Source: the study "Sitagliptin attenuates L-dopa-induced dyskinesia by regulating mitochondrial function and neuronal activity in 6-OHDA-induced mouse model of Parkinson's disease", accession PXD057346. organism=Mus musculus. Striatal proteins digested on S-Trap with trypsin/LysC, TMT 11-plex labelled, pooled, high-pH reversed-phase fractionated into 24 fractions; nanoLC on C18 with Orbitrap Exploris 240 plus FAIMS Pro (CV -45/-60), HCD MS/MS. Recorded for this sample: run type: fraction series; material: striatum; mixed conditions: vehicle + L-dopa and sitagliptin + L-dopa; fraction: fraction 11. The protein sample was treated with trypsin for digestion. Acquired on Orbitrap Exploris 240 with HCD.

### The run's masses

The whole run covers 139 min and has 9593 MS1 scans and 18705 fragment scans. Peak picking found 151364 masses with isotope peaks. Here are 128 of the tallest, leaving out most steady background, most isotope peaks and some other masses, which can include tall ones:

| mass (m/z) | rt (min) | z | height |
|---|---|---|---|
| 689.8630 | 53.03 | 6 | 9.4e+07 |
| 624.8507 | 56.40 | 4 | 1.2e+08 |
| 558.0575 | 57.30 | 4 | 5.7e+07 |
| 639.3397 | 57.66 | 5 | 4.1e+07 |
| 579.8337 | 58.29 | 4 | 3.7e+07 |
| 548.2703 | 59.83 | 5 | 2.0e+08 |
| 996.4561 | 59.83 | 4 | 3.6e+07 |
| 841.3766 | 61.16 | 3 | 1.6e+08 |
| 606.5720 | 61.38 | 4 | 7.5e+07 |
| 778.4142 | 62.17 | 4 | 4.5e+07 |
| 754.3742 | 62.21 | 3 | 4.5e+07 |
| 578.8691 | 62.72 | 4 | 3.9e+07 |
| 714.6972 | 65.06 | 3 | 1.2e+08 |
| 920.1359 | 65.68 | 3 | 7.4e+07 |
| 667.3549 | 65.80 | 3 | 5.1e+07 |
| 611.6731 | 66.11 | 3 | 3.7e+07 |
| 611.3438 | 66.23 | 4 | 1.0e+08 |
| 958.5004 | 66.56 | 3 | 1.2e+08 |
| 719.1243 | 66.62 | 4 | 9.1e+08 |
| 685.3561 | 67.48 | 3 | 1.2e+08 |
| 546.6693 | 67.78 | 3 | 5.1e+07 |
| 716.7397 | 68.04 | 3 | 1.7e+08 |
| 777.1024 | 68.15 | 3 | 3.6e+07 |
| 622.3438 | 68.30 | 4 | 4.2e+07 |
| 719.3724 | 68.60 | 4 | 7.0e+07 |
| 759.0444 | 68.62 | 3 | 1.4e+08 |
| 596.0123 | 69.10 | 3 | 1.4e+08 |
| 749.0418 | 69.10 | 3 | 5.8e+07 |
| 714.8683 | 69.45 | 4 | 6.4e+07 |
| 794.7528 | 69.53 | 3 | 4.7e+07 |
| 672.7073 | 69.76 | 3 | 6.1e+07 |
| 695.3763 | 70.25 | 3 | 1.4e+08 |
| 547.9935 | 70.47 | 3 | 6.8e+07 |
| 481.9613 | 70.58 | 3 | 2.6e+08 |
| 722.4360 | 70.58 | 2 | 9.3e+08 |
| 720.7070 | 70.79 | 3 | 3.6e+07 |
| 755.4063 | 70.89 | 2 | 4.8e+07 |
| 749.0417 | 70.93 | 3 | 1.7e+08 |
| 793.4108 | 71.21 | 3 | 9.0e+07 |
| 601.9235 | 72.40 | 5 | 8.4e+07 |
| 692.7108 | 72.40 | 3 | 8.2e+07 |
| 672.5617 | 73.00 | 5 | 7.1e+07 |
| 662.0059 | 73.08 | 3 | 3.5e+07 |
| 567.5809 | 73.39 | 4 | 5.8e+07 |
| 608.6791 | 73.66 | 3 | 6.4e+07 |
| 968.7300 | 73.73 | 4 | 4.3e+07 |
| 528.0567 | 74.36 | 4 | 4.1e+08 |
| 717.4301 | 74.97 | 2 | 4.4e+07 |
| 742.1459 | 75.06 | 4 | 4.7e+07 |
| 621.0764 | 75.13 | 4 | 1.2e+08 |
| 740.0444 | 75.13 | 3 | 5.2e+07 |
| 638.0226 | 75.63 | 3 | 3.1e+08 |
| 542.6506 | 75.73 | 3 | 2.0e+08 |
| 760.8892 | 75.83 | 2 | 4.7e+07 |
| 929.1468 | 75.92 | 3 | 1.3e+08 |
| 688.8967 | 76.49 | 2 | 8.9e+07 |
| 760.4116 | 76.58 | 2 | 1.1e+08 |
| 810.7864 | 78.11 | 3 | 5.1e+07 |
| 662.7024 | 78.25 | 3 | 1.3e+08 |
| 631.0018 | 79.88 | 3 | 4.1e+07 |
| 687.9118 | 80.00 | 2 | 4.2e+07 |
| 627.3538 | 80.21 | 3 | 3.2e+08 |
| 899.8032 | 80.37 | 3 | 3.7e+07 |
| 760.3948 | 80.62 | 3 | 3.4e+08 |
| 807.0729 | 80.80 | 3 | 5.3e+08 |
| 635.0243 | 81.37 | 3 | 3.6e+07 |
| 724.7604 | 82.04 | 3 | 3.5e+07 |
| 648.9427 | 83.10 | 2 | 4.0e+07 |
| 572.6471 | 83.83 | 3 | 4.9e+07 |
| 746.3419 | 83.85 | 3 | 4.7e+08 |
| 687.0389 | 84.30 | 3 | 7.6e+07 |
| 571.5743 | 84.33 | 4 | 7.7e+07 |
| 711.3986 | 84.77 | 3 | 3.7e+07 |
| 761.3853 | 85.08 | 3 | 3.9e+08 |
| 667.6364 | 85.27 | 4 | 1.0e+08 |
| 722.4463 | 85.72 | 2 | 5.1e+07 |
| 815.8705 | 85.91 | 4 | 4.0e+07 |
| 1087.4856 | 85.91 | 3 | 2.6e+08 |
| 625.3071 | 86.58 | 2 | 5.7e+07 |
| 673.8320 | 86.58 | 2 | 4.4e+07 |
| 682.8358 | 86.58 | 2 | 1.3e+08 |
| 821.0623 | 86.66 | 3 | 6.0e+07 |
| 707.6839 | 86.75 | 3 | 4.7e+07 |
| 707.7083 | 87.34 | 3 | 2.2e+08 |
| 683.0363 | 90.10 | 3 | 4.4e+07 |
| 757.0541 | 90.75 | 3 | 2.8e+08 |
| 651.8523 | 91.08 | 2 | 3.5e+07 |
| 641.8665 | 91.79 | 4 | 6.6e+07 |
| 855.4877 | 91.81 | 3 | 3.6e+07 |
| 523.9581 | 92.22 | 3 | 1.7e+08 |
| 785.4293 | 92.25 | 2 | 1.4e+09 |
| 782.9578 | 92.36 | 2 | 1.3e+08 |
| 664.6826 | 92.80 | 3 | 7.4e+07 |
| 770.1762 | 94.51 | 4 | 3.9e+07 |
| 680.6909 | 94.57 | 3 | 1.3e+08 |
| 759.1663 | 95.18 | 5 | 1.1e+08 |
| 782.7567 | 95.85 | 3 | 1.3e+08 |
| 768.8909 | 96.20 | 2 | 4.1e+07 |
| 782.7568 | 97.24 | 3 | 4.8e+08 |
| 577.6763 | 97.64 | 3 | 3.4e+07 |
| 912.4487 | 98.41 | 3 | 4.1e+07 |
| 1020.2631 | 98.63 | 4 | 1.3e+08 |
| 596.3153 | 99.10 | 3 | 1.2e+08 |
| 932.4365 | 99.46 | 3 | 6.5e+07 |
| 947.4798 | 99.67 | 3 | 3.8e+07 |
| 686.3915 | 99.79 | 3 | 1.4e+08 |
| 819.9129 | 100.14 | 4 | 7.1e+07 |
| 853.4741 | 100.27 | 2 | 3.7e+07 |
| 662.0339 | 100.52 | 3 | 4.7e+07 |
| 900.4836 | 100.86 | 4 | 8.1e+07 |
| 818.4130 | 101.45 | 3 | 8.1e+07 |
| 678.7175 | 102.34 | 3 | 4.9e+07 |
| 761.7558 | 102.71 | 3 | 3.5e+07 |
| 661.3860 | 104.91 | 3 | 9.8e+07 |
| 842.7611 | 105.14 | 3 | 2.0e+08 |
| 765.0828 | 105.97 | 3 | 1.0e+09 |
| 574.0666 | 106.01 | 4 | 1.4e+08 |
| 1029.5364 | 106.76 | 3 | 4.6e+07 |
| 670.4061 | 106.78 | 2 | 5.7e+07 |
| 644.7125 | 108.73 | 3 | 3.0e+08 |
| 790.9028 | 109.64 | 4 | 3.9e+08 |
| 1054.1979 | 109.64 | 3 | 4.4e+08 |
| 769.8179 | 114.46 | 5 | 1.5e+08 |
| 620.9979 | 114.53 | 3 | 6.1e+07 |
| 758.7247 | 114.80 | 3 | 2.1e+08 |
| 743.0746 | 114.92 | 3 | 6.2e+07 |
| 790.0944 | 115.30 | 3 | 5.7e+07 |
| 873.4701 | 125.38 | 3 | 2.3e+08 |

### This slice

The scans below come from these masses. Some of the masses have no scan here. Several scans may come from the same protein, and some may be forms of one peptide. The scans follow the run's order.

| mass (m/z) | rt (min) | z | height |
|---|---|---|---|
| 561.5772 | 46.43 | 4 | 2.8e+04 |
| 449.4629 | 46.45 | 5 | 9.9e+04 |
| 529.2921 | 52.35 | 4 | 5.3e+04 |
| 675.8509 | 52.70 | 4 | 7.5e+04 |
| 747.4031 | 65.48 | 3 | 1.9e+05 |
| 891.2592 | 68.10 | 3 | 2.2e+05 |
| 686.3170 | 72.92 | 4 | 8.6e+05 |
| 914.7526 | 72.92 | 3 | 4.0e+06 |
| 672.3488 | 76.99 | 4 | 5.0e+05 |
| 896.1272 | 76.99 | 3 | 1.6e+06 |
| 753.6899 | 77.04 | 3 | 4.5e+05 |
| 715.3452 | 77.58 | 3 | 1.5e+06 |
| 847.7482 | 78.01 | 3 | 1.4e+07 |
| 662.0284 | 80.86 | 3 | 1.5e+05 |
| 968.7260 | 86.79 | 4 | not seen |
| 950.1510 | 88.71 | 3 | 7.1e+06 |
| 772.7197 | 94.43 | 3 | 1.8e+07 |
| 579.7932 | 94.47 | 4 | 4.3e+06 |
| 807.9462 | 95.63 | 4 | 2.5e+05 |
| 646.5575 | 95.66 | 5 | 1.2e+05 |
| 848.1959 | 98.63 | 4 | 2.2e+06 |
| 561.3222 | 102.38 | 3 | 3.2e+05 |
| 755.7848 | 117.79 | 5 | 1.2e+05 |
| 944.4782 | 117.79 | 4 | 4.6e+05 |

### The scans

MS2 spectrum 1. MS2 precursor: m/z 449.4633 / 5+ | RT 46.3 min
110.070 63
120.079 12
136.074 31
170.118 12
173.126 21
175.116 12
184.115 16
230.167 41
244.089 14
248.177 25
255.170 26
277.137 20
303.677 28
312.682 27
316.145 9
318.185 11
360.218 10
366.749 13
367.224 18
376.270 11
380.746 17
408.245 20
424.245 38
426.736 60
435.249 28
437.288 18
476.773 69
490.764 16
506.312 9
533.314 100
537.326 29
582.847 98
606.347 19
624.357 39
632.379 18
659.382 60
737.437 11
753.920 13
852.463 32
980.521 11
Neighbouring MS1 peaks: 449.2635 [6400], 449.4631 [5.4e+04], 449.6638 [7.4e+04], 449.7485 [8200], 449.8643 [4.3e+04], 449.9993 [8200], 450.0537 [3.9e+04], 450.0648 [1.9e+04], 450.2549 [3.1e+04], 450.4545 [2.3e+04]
Sequence: (+229.16)-HGLSLDQVVLHRPGEK(+229.16)
Certainty: 90%
Runners-up: n/a
From: Regulator of G-protein signaling 14 (Rgs14, P97492)
What each peak is:
Imm-H	110.070
b1^2+	184.115
whole tag	230.167
internal DQ	244.089
b4-H2O^2+	303.677
b4^2+	312.682
internal SLD	316.145
y6^3+	318.185
b5-H2O^2+	360.218
b1	367.224
y1	376.270
y5^2+	408.245
b2	424.245
b6^2+	426.736
y6^2+	476.773
b7^2+	490.764
internal VLHR	506.312
y7^2+	533.314
b3	537.326
y8^2+	582.847
b4-H2O	606.347
b4	624.357
y9^2+	632.379
y4	659.382
b5	737.437
y11^2+	753.920
b6	852.463
b7	980.521

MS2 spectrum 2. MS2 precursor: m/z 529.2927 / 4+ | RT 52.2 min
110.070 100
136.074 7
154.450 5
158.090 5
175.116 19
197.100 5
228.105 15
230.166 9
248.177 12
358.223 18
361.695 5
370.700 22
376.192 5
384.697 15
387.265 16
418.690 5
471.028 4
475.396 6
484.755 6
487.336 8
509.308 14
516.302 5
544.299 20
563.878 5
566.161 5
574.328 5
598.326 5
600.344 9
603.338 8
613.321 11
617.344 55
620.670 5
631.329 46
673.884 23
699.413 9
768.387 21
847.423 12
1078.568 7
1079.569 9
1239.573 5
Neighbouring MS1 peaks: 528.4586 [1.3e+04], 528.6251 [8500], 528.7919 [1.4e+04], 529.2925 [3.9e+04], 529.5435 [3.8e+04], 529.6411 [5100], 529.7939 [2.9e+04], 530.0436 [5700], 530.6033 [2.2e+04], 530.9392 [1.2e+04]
Sequence: (+229.16)-QWSHISESAK(+229.16)DLVR
Certainty: 99%
Runners-up: n/a
From: Peripheral plasma membrane protein CASK (Cask, O70589)
What each peak is:
Imm-H	110.070
y1-NH3	158.090
y1	175.116
whole tag	230.166
b1	358.223
b4^2+	384.697
y3	387.265
b6^2+	484.755
y7^2+	509.308
a2	516.302
b2	544.299
a3	603.338
b3-H2O	613.321
y9^2+	617.344
b3	631.329
y10^2+	673.884
b4	768.387

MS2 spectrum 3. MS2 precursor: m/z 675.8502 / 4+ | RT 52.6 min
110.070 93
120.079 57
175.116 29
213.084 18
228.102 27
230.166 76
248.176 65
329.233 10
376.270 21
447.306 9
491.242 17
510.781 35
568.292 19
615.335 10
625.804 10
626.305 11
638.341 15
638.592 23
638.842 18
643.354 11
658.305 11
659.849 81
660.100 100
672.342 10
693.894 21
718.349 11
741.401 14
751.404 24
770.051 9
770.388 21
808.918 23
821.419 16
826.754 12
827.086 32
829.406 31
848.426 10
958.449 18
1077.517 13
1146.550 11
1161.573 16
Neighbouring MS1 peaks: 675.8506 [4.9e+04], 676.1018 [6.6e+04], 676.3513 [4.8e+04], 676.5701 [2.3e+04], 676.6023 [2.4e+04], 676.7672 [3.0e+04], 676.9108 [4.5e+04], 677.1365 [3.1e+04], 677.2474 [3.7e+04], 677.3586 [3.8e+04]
Sequence: (+229.16)-VGGAEGTK(+229.16)LDDDFK(+229.16)EM(+15.99)ER
Certainty: 90%
Runners-up: n/a
From: Endophilin-A1 (Sh3gl2, Q62420)
What each peak is:
Imm-F	120.079
y1	175.116
whole tag	230.166
b1	329.233
b5	643.354
prec-CH4SO^4+	659.849
prec-CH4SO^4+ isotope	660.100
b10^2+	693.894
b11^2+	751.404
b12^2+	808.918

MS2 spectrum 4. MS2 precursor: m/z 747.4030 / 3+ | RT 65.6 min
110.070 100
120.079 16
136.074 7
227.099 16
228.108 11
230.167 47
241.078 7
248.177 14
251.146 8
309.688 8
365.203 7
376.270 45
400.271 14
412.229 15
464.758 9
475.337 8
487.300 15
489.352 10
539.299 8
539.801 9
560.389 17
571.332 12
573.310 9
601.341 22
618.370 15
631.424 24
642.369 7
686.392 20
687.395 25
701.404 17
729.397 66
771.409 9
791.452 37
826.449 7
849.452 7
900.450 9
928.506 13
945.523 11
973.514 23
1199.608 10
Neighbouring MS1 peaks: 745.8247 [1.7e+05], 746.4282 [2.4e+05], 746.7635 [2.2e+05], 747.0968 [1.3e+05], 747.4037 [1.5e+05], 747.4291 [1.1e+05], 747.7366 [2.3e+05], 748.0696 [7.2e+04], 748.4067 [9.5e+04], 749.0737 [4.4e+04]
Sequence: (+229.16)-GISNQPFPELHC(+57.02)AALK(+229.16)
Certainty: 99%
Runners-up: n/a
From: 26S proteasome non-ATPase regulatory subunit 5 (Psmd5, Q8BJY1)
What each peak is:
Imm-H	110.070
Imm-F	120.079
internal PE	227.099
whole tag	230.167
internal LH	251.146
y1	376.270
b2	400.271
y6^2+	464.758
b3	487.300
y2	489.352
y3	560.389
b4	601.341
y4	631.424
a5	701.404
b5	729.397
y5	791.452
b6	826.449
y6	928.506
a7	945.523
b7	973.514
b9	1199.608

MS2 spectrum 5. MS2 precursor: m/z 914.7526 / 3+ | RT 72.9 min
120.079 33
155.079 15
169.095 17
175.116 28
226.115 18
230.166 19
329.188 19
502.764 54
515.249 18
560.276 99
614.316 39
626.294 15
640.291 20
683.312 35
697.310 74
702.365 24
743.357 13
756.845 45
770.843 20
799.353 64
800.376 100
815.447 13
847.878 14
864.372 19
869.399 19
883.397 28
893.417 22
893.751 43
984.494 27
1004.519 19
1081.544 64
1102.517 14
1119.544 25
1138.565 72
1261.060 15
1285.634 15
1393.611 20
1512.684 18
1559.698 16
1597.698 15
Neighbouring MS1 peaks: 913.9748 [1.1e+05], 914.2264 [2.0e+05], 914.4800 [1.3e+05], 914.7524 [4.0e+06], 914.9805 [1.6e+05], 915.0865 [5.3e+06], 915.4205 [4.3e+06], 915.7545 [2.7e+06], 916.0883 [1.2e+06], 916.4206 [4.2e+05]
Sequence: (+229.16)-FGRELGDDC(+57.02)NFGPALGEVGEAM(+15.99)R
Certainty: 90%
Runners-up: n/a
From: Endophilin-A1 (Sh3gl2, Q62420)
What each peak is:
Imm-F	120.079
internal GP	155.079
internal PA	169.095
y1	175.116
internal GPA	226.115
whole tag	230.166
y3-CH4SO	329.188
b7^2+	502.764
y5-CH4SO	515.249
b8^2+	560.276
y6-CH4SO	614.316
b9^2+	640.291
b10^2+	697.310
b4-NH3	702.365
y7-CH4SO	743.357
b11^2+	770.843
b12^2+	799.353
y8-CH4SO	800.376
b5-NH3	815.447
b13^2+	847.878
y8	864.372
b14^2+	883.397
prec-CH4SO^3+	893.417
prec-CH4SO^3+ isotope	893.751
y10-CH4SO	984.494
b7	1004.519
y11-CH4SO	1081.544
b8-NH3	1102.517
b8	1119.544
y12-CH4SO	1138.565
y13-CH4SO	1285.634
b10	1393.611
y15-CH4SO	1559.698
b12	1597.698

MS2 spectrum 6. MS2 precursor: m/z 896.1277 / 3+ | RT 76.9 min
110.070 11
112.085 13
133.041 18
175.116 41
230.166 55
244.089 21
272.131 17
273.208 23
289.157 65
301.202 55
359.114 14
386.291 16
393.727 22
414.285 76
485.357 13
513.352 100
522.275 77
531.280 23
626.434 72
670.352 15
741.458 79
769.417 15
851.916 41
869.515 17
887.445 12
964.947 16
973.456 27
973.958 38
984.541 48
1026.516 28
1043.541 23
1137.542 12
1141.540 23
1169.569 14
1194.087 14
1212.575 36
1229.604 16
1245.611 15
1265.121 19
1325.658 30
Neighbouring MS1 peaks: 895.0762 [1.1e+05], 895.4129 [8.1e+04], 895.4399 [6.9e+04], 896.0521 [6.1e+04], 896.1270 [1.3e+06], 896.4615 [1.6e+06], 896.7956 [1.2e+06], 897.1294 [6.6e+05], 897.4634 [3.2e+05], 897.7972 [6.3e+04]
Sequence: (+229.16)-ALVLDQDC(+57.02)TVLADQEVRLENR
Certainty: 99%
Runners-up: n/a
From: Regulator of G-protein signaling 14 (Rgs14, P97492)
What each peak is:
Imm-R-NH3	112.085
Imm-C(cam)	133.041
y1	175.116
whole tag	230.166
internal DQ	244.089
y2-NH3	272.131
a1	273.208
y2	289.157
b1	301.202
internal DQD	359.114
a2	386.291
y6^2+	393.727
b2	414.285
a3	485.357
b3	513.352
y8^2+	522.275
y4	531.280
b4	626.434
y5-NH3	670.352
b5	741.458
y6-NH3	769.417
y14^2+	851.916
b6	869.515
y16-NH3^2+	964.947
y16^2+	973.456
y16^2+ isotope	973.958
b7	984.541
y8-NH3	1026.516
y8	1043.541
y9-NH3	1141.540
y10-NH3	1212.575
y10	1229.604
b9	1245.611
y11-NH3	1325.658

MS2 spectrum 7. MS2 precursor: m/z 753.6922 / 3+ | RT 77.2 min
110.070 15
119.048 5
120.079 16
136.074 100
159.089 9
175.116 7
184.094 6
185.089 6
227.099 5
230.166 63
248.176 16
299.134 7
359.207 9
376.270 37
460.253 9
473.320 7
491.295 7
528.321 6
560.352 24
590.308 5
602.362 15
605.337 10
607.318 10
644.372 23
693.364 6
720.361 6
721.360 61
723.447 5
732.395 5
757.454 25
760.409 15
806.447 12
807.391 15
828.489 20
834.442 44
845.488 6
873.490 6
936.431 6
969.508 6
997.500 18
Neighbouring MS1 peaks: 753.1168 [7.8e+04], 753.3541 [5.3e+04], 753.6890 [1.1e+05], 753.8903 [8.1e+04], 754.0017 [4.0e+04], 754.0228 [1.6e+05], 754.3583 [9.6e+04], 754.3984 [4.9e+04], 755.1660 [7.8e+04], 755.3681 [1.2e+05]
Sequence: (+229.16)-ETFNLYYYESDNDK(+229.16)
Certainty: 99%
Runners-up: n/a
From: Ephrin type-A receptor 4 (Epha4, Q03137)
What each peak is:
Imm-F	120.079
Imm-Y	136.074
whole tag	230.166
b1	359.207
y1	376.270
b2	460.253
y2	491.295
y3	605.337
b3	607.318
a4	693.364
y4	720.361
b4	721.360
a5	806.447
y5	807.391
b5	834.442
y6	936.431
a6	969.508
b6	997.500

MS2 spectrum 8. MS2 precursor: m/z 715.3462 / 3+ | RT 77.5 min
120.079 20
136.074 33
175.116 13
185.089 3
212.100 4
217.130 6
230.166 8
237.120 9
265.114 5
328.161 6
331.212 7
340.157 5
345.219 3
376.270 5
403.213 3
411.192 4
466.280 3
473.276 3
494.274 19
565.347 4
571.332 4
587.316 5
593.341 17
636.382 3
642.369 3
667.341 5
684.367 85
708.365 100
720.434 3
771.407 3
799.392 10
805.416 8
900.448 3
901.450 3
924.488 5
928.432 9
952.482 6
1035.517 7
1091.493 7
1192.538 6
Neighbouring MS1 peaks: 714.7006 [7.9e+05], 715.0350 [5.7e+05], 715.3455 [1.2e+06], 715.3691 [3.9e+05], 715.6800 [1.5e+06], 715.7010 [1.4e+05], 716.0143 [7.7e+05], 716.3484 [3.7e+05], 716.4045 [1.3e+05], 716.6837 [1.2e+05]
Sequence: (+229.16)-TYVDPFTYEDPNQAVR
Certainty: 99%
Runners-up: n/a
From: Ephrin type-A receptor 4 (Epha4, Q03137)
What each peak is:
Imm-F	120.079
Imm-Y	136.074
y1	175.116
internal PN	212.100
whole tag	230.166
internal TY-CO	237.120
internal TY	265.114
b1	331.212
internal PNQ	340.157
y3	345.219
internal PNQA	411.192
a2	466.280
y4	473.276
b2	494.274
a3	565.347
y5	587.316
b3	593.341
y6-NH3	667.341
y6	684.367
b4	708.365
y7	799.392
b5	805.416
a6	924.488
y8	928.432
b6	952.482
b7-H2O	1035.517
y9	1091.493
y10	1192.538
Likely also present: (+229.16)-NVQAEEM(+15.99)VEFSSGLK(+229.16), charge 3, m/z 714.70; its peaks: y1 376.270, b3 571.332, b4 642.369, y5 720.434, b5 771.407, b6 900.448

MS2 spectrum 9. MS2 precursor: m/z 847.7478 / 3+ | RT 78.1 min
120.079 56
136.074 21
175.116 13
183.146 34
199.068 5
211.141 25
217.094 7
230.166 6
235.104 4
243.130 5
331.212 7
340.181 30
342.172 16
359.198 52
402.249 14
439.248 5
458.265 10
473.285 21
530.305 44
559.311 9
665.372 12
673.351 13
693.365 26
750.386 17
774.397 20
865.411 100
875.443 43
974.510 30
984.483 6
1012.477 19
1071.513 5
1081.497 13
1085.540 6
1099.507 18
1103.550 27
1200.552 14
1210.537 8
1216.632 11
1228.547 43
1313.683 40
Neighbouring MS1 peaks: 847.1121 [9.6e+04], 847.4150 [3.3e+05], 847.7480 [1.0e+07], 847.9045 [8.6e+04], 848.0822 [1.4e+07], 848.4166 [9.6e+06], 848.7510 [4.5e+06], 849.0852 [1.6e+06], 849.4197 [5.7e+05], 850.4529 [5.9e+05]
Sequence: (+229.16)-TAAGYGDFSEPLEVTTNTVPSR
Certainty: 99%
Runners-up: n/a
From: Ephrin type-A receptor 4 (Epha4, Q03137)
What each peak is:
Imm-F	120.079
Imm-Y	136.074
y1	175.116
internal PL-CO	183.146
internal PL	211.141
internal FS-H2O	217.094
whole tag	230.166
internal FS	235.104
internal LE	243.130
b1	331.212
internal EPL	340.181
y3-NH3	342.172
y3	359.198
b2	402.249
internal PLEV	439.248
y4	458.265
b3	473.285
b4	530.305
y5	559.311
a5	665.372
y6	673.351
b5	693.365
b6	750.386
y7	774.397
b7	865.411
y8	875.443
y9	974.510
a8	984.483
b8	1012.477
a9	1071.513
b9-H2O	1081.497
y10-H2O	1085.540
b9	1099.507
y10	1103.550
a10	1200.552
b10-H2O	1210.537
y11	1216.632
b10	1228.547
y12	1313.683

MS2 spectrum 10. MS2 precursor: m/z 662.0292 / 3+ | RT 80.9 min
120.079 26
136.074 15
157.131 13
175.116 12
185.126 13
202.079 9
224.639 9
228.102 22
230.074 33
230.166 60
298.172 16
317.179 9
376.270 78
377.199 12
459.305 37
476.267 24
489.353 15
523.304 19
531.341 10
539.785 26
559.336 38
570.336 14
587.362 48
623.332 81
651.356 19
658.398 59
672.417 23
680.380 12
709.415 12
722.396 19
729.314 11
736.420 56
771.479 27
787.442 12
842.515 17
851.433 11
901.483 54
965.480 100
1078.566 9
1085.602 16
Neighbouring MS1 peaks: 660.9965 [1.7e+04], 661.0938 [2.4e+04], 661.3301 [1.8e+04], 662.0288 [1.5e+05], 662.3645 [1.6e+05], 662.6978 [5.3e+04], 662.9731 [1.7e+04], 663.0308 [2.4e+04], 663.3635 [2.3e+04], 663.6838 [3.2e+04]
Sequence: no confident match

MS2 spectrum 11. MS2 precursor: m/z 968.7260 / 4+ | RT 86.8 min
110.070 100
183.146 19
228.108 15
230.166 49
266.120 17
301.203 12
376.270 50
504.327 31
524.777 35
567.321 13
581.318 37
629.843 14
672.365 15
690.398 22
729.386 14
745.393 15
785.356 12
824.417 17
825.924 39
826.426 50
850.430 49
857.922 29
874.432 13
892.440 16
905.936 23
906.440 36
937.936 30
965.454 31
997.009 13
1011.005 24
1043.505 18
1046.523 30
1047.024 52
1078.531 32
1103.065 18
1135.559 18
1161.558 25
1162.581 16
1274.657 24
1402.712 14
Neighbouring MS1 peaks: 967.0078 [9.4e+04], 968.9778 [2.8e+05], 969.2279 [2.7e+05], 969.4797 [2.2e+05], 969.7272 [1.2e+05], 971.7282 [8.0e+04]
Sequence: (+229.16)-AIEEGYRLPPPM(+15.99)DC(+57.02)PIALHQLM(+15.99)LDC(+57.02)WQK(+229.16)
Certainty: 90%
Runners-up: n/a
From: Ephrin type-A receptor 4 (Epha4, Q03137)
What each peak is:
Imm-H	110.070
whole tag	230.166
internal HQ	266.120
b1	301.203
y1	376.270
y2	504.327
b7^2+	524.777
b8^2+	581.318
b9^2+	629.843
b4	672.365
y3	690.398
b5	729.386
y4	850.430
b13^2+	857.922
b6-H2O	874.432
b6	892.440
b14^2+	937.936
y5	965.454
b17^2+	1078.531
y8-CH4SO	1274.657
y9-CH4SO	1402.712

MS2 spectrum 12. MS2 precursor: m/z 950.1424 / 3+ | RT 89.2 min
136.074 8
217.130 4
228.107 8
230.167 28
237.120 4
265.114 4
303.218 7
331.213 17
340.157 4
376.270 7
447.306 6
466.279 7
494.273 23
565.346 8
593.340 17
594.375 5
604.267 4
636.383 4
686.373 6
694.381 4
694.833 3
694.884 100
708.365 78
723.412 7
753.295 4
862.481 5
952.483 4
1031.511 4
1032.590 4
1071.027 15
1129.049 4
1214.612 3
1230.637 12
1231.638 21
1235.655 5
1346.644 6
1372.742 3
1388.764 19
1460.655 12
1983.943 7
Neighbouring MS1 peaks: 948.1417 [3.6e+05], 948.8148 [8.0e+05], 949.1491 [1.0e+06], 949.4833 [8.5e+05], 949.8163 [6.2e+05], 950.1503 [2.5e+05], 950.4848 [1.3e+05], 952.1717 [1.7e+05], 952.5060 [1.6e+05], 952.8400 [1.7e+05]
Compared with scan 8, the neutral mass is about 704.39 Da heavier. Shared peaks include that scan's b1, b2, b3, b4 and b6. Shifted by that mass: scan 8's y6 to 1388.764 (y10 here).
Sequence: (+229.16)-TYVDPFTYEDPNQAVREFAK(+229.16)
Certainty: 99%
Runners-up: n/a
From: Ephrin type-A receptor 4 (Epha4, Q03137)
What each peak is:
Imm-Y	136.074
whole tag	230.167
internal TY-CO	237.120
internal TY	265.114
a1	303.218
b1	331.213
internal PNQ	340.157
y1	376.270
y2	447.306
a2	466.279
b2	494.273
a3	565.346
b3	593.340
y3	594.375
y10-NH3^2+	686.373
y10^2+	694.884
b4	708.365
y4	723.412
internal PFTYED	753.295
y5-NH3	862.481
b6	952.483
y7-NH3	1032.590
y16^2+	1071.027
y10	1388.764
b10	1460.655

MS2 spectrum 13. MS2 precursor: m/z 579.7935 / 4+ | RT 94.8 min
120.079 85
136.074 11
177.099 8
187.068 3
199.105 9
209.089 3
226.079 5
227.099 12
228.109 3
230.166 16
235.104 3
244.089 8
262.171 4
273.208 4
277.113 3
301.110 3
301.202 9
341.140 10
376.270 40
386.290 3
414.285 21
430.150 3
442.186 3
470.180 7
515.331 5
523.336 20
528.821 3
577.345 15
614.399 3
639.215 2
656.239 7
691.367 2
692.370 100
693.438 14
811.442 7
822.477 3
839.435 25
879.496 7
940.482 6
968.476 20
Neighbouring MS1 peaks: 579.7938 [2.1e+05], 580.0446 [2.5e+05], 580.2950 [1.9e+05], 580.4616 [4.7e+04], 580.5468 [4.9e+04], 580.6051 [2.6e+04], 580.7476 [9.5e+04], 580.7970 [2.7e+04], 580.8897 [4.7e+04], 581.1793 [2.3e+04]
Sequence: (+229.16)-ALYDFEPENEGELGFK(+229.16)
Certainty: 99%
Runners-up: n/a
From: Endophilin-A1 (Sh3gl2, Q62420)
What each peak is:
Imm-F	120.079
Imm-Y	136.074
internal EG	187.068
internal EP-CO	199.105
internal EP-H2O	209.089
internal EN-H2O	226.079
internal EP	227.099
whole tag	230.166
internal EN	244.089
y2^2+	262.171
a1	273.208
internal FE	277.113
internal NEG	301.110
b1	301.202
internal PEN	341.140
y1	376.270
a2	386.290
b2	414.285
internal ENEG	430.150
internal EPEN	470.180
y2	523.336
b3	577.345
internal PENEGE	656.239
b4	692.370
y4	693.438
a5	811.442
y5	822.477
b5	839.435
y6	879.496
a6	940.482
b6	968.476

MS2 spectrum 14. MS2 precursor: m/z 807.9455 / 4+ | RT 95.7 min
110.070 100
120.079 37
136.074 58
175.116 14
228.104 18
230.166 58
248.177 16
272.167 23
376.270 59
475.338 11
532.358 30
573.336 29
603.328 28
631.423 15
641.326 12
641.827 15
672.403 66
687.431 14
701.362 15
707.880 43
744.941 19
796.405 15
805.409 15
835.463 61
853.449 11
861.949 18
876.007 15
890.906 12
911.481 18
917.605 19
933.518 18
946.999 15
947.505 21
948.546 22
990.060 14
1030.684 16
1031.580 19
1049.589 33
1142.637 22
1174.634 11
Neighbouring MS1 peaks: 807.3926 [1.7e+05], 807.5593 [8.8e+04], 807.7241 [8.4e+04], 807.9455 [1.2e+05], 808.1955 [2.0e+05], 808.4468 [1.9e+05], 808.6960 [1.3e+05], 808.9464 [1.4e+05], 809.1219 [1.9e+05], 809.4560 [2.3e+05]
Sequence: (+229.16)-ETLVYLTHLDYVDTEIIM(+15.99)TK(+229.16)K(+229.16)
Certainty: 90%
Runners-up: n/a
From: Exportin-1 (Xpo1, Q6P5F9)
What each peak is:
Imm-H	110.070
Imm-Y	136.074
whole tag	230.166
y1	376.270
b3	573.336
b4	672.403
b10^2+	707.880
b5	835.463
y4-CH4SO	917.605
b6	948.546
y5-CH4SO	1030.684
b7-H2O	1031.580
b7	1049.589

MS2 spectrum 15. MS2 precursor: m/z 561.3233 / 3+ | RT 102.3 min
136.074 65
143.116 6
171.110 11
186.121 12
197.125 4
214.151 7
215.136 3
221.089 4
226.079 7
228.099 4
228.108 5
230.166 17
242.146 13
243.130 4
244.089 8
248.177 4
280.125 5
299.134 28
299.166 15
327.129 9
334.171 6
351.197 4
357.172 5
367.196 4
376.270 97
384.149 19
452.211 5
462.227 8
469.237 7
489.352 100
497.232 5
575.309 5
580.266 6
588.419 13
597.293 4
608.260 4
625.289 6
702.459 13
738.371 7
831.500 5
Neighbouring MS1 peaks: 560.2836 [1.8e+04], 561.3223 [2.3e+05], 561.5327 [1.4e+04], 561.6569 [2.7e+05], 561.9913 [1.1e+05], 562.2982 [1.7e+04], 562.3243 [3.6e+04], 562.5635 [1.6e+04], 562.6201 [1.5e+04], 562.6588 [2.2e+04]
Sequence: YYGLQILENVIK(+229.16)
Certainty: 99%
Runners-up: n/a
From: Exportin-1 (Xpo1, Q6P5F9)
What each peak is:
Imm-Y	136.074
internal GL-CO	143.116
internal GL	171.110
internal LQ-CO	214.151
internal LE-CO	215.136
internal YG	221.089
internal EN-H2O	226.079
whole tag	230.166
internal LQ	242.146
internal LE	243.130
internal EN	244.089
a2	299.134
internal GLQ	299.166
b2	327.129
internal YGL	334.171
internal LEN	357.172
y1	376.270
b3	384.149
internal YGLQ	462.227
a4	469.237
y2	489.352
b4	497.232
y3	588.419
a5	597.293
b5-NH3	608.260
b5	625.289
y4	702.459
b6	738.371
y5	831.500

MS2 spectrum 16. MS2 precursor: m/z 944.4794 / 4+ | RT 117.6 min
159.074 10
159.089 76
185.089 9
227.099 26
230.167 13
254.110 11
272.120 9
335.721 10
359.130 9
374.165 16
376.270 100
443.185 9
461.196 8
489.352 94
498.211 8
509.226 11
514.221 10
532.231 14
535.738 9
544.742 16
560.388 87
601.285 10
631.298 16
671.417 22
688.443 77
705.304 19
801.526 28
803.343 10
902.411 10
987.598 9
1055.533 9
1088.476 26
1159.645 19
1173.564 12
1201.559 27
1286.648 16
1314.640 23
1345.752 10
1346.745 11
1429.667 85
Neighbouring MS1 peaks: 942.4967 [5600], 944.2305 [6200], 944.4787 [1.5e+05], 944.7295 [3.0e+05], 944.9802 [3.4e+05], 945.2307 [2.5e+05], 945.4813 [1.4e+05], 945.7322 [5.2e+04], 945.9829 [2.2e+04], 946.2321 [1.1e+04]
Sequence: TGSESSRPNTALLDPSSPEFSAVVSVGDWLQAIK(+229.16)
Certainty: 90%
Runners-up: n/a
From: Ephrin type-A receptor 4 (Epha4, Q03137)
What each peak is:
b2	159.074
Imm-W	159.089
internal PS	185.089
internal PE	227.099
whole tag	230.167
internal PSS-H2O	254.110
internal PSS	272.120
internal GDW	359.130
internal PEF	374.165
y1	376.270
internal SPEF	461.196
y2	489.352
internal PSSPE	498.211
b10^2+	509.226
internal PEFSA	532.231
b11-H2O^2+	535.738
b11^2+	544.742
y3	560.388
b12^2+	601.285
internal PEFSAV	631.298
y4-NH3	671.417
y4	688.443
b7	705.304
y5	801.526
y6	987.598
b11	1088.476
y8	1159.645
a12	1173.564
b12	1201.559
a13	1286.648
b13	1314.640
y10	1345.752
y10 isotope	1346.745
b14	1429.667

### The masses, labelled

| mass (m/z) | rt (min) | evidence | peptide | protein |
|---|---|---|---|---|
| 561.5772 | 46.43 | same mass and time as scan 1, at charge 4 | (+229.16)-HGLSLDQVVLHRPGEK(+229.16) | Rgs14 |
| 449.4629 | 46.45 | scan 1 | (+229.16)-HGLSLDQVVLHRPGEK(+229.16) | Rgs14 |
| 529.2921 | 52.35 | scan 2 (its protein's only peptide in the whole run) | (+229.16)-QWSHISESAK(+229.16)DLVR | Cask (rests on one peptide) |
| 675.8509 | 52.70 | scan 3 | (+229.16)-VGGAEGTK(+229.16)LDDDFK(+229.16)EM(+15.99)ER | Sh3gl2 |
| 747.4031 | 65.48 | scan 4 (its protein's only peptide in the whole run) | (+229.16)-GISNQPFPELHC(+57.02)AALK(+229.16) | Psmd5 (rests on one peptide) |
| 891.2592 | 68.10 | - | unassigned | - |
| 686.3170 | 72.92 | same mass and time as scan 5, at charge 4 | (+229.16)-FGRELGDDC(+57.02)NFGPALGEVGEAM(+15.99)R | Sh3gl2 |
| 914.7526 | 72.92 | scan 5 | (+229.16)-FGRELGDDC(+57.02)NFGPALGEVGEAM(+15.99)R | Sh3gl2 |
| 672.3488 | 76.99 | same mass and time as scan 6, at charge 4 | (+229.16)-ALVLDQDC(+57.02)TVLADQEVRLENR | Rgs14 |
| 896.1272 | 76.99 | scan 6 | (+229.16)-ALVLDQDC(+57.02)TVLADQEVRLENR | Rgs14 |
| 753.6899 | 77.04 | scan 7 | (+229.16)-ETFNLYYYESDNDK(+229.16) | Epha4 |
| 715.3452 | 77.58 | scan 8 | (+229.16)-TYVDPFTYEDPNQAVR | Epha4 |
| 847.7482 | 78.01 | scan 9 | (+229.16)-TAAGYGDFSEPLEVTTNTVPSR | Epha4 |
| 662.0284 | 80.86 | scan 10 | unassigned | - |
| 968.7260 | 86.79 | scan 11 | (+229.16)-AIEEGYRLPPPM(+15.99)DC(+57.02)PIALHQLM(+15.99)LDC(+57.02)WQK(+229.16) | Epha4 |
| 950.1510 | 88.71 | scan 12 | (+229.16)-TYVDPFTYEDPNQAVREFAK(+229.16) | Epha4 |
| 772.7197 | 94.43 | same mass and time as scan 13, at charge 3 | (+229.16)-ALYDFEPENEGELGFK(+229.16) | Sh3gl2 |
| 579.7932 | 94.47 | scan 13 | (+229.16)-ALYDFEPENEGELGFK(+229.16) | Sh3gl2 |
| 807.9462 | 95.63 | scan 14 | (+229.16)-ETLVYLTHLDYVDTEIIM(+15.99)TK(+229.16)K(+229.16) | Xpo1 |
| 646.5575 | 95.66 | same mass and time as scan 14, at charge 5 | (+229.16)-ETLVYLTHLDYVDTEIIM(+15.99)TK(+229.16)K(+229.16) | Xpo1 |
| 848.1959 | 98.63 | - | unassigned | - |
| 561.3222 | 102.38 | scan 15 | YYGLQILENVIK(+229.16) | Xpo1 |
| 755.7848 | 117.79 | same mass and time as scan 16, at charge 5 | TGSESSRPNTALLDPSSPEFSAVVSVGDWLQAIK(+229.16) | Epha4 |
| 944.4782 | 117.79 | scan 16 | TGSESSRPNTALLDPSSPEFSAVVSVGDWLQAIK(+229.16) | Epha4 |

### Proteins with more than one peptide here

- Scans 1 and 6: 2 peptides of Regulator of G-protein signaling 14 (Rgs14, P97492). These scans cover residues 354-374 and 409-424 of its 547 residues.
- Scans 3, 5 and 13: 3 peptides of Endophilin-A1 (Sh3gl2, Q62420). These scans cover residues 21-38, 100-122 and 297-312 of its 352 residues.
- Scans 7, 8, 9, 11, 12 and 16: 6 peptides of Ephrin type-A receptor 4 (Epha4, Q03137). These scans cover residues 120-133, 517-538, 595-614, 836-863 and 891-924 of its 986 residues.
- Scans 14 and 15: 2 peptides of Exportin-1 (Xpo1, Q6P5F9). These scans cover residues 77-88 and 459-479 of its 1071 residues.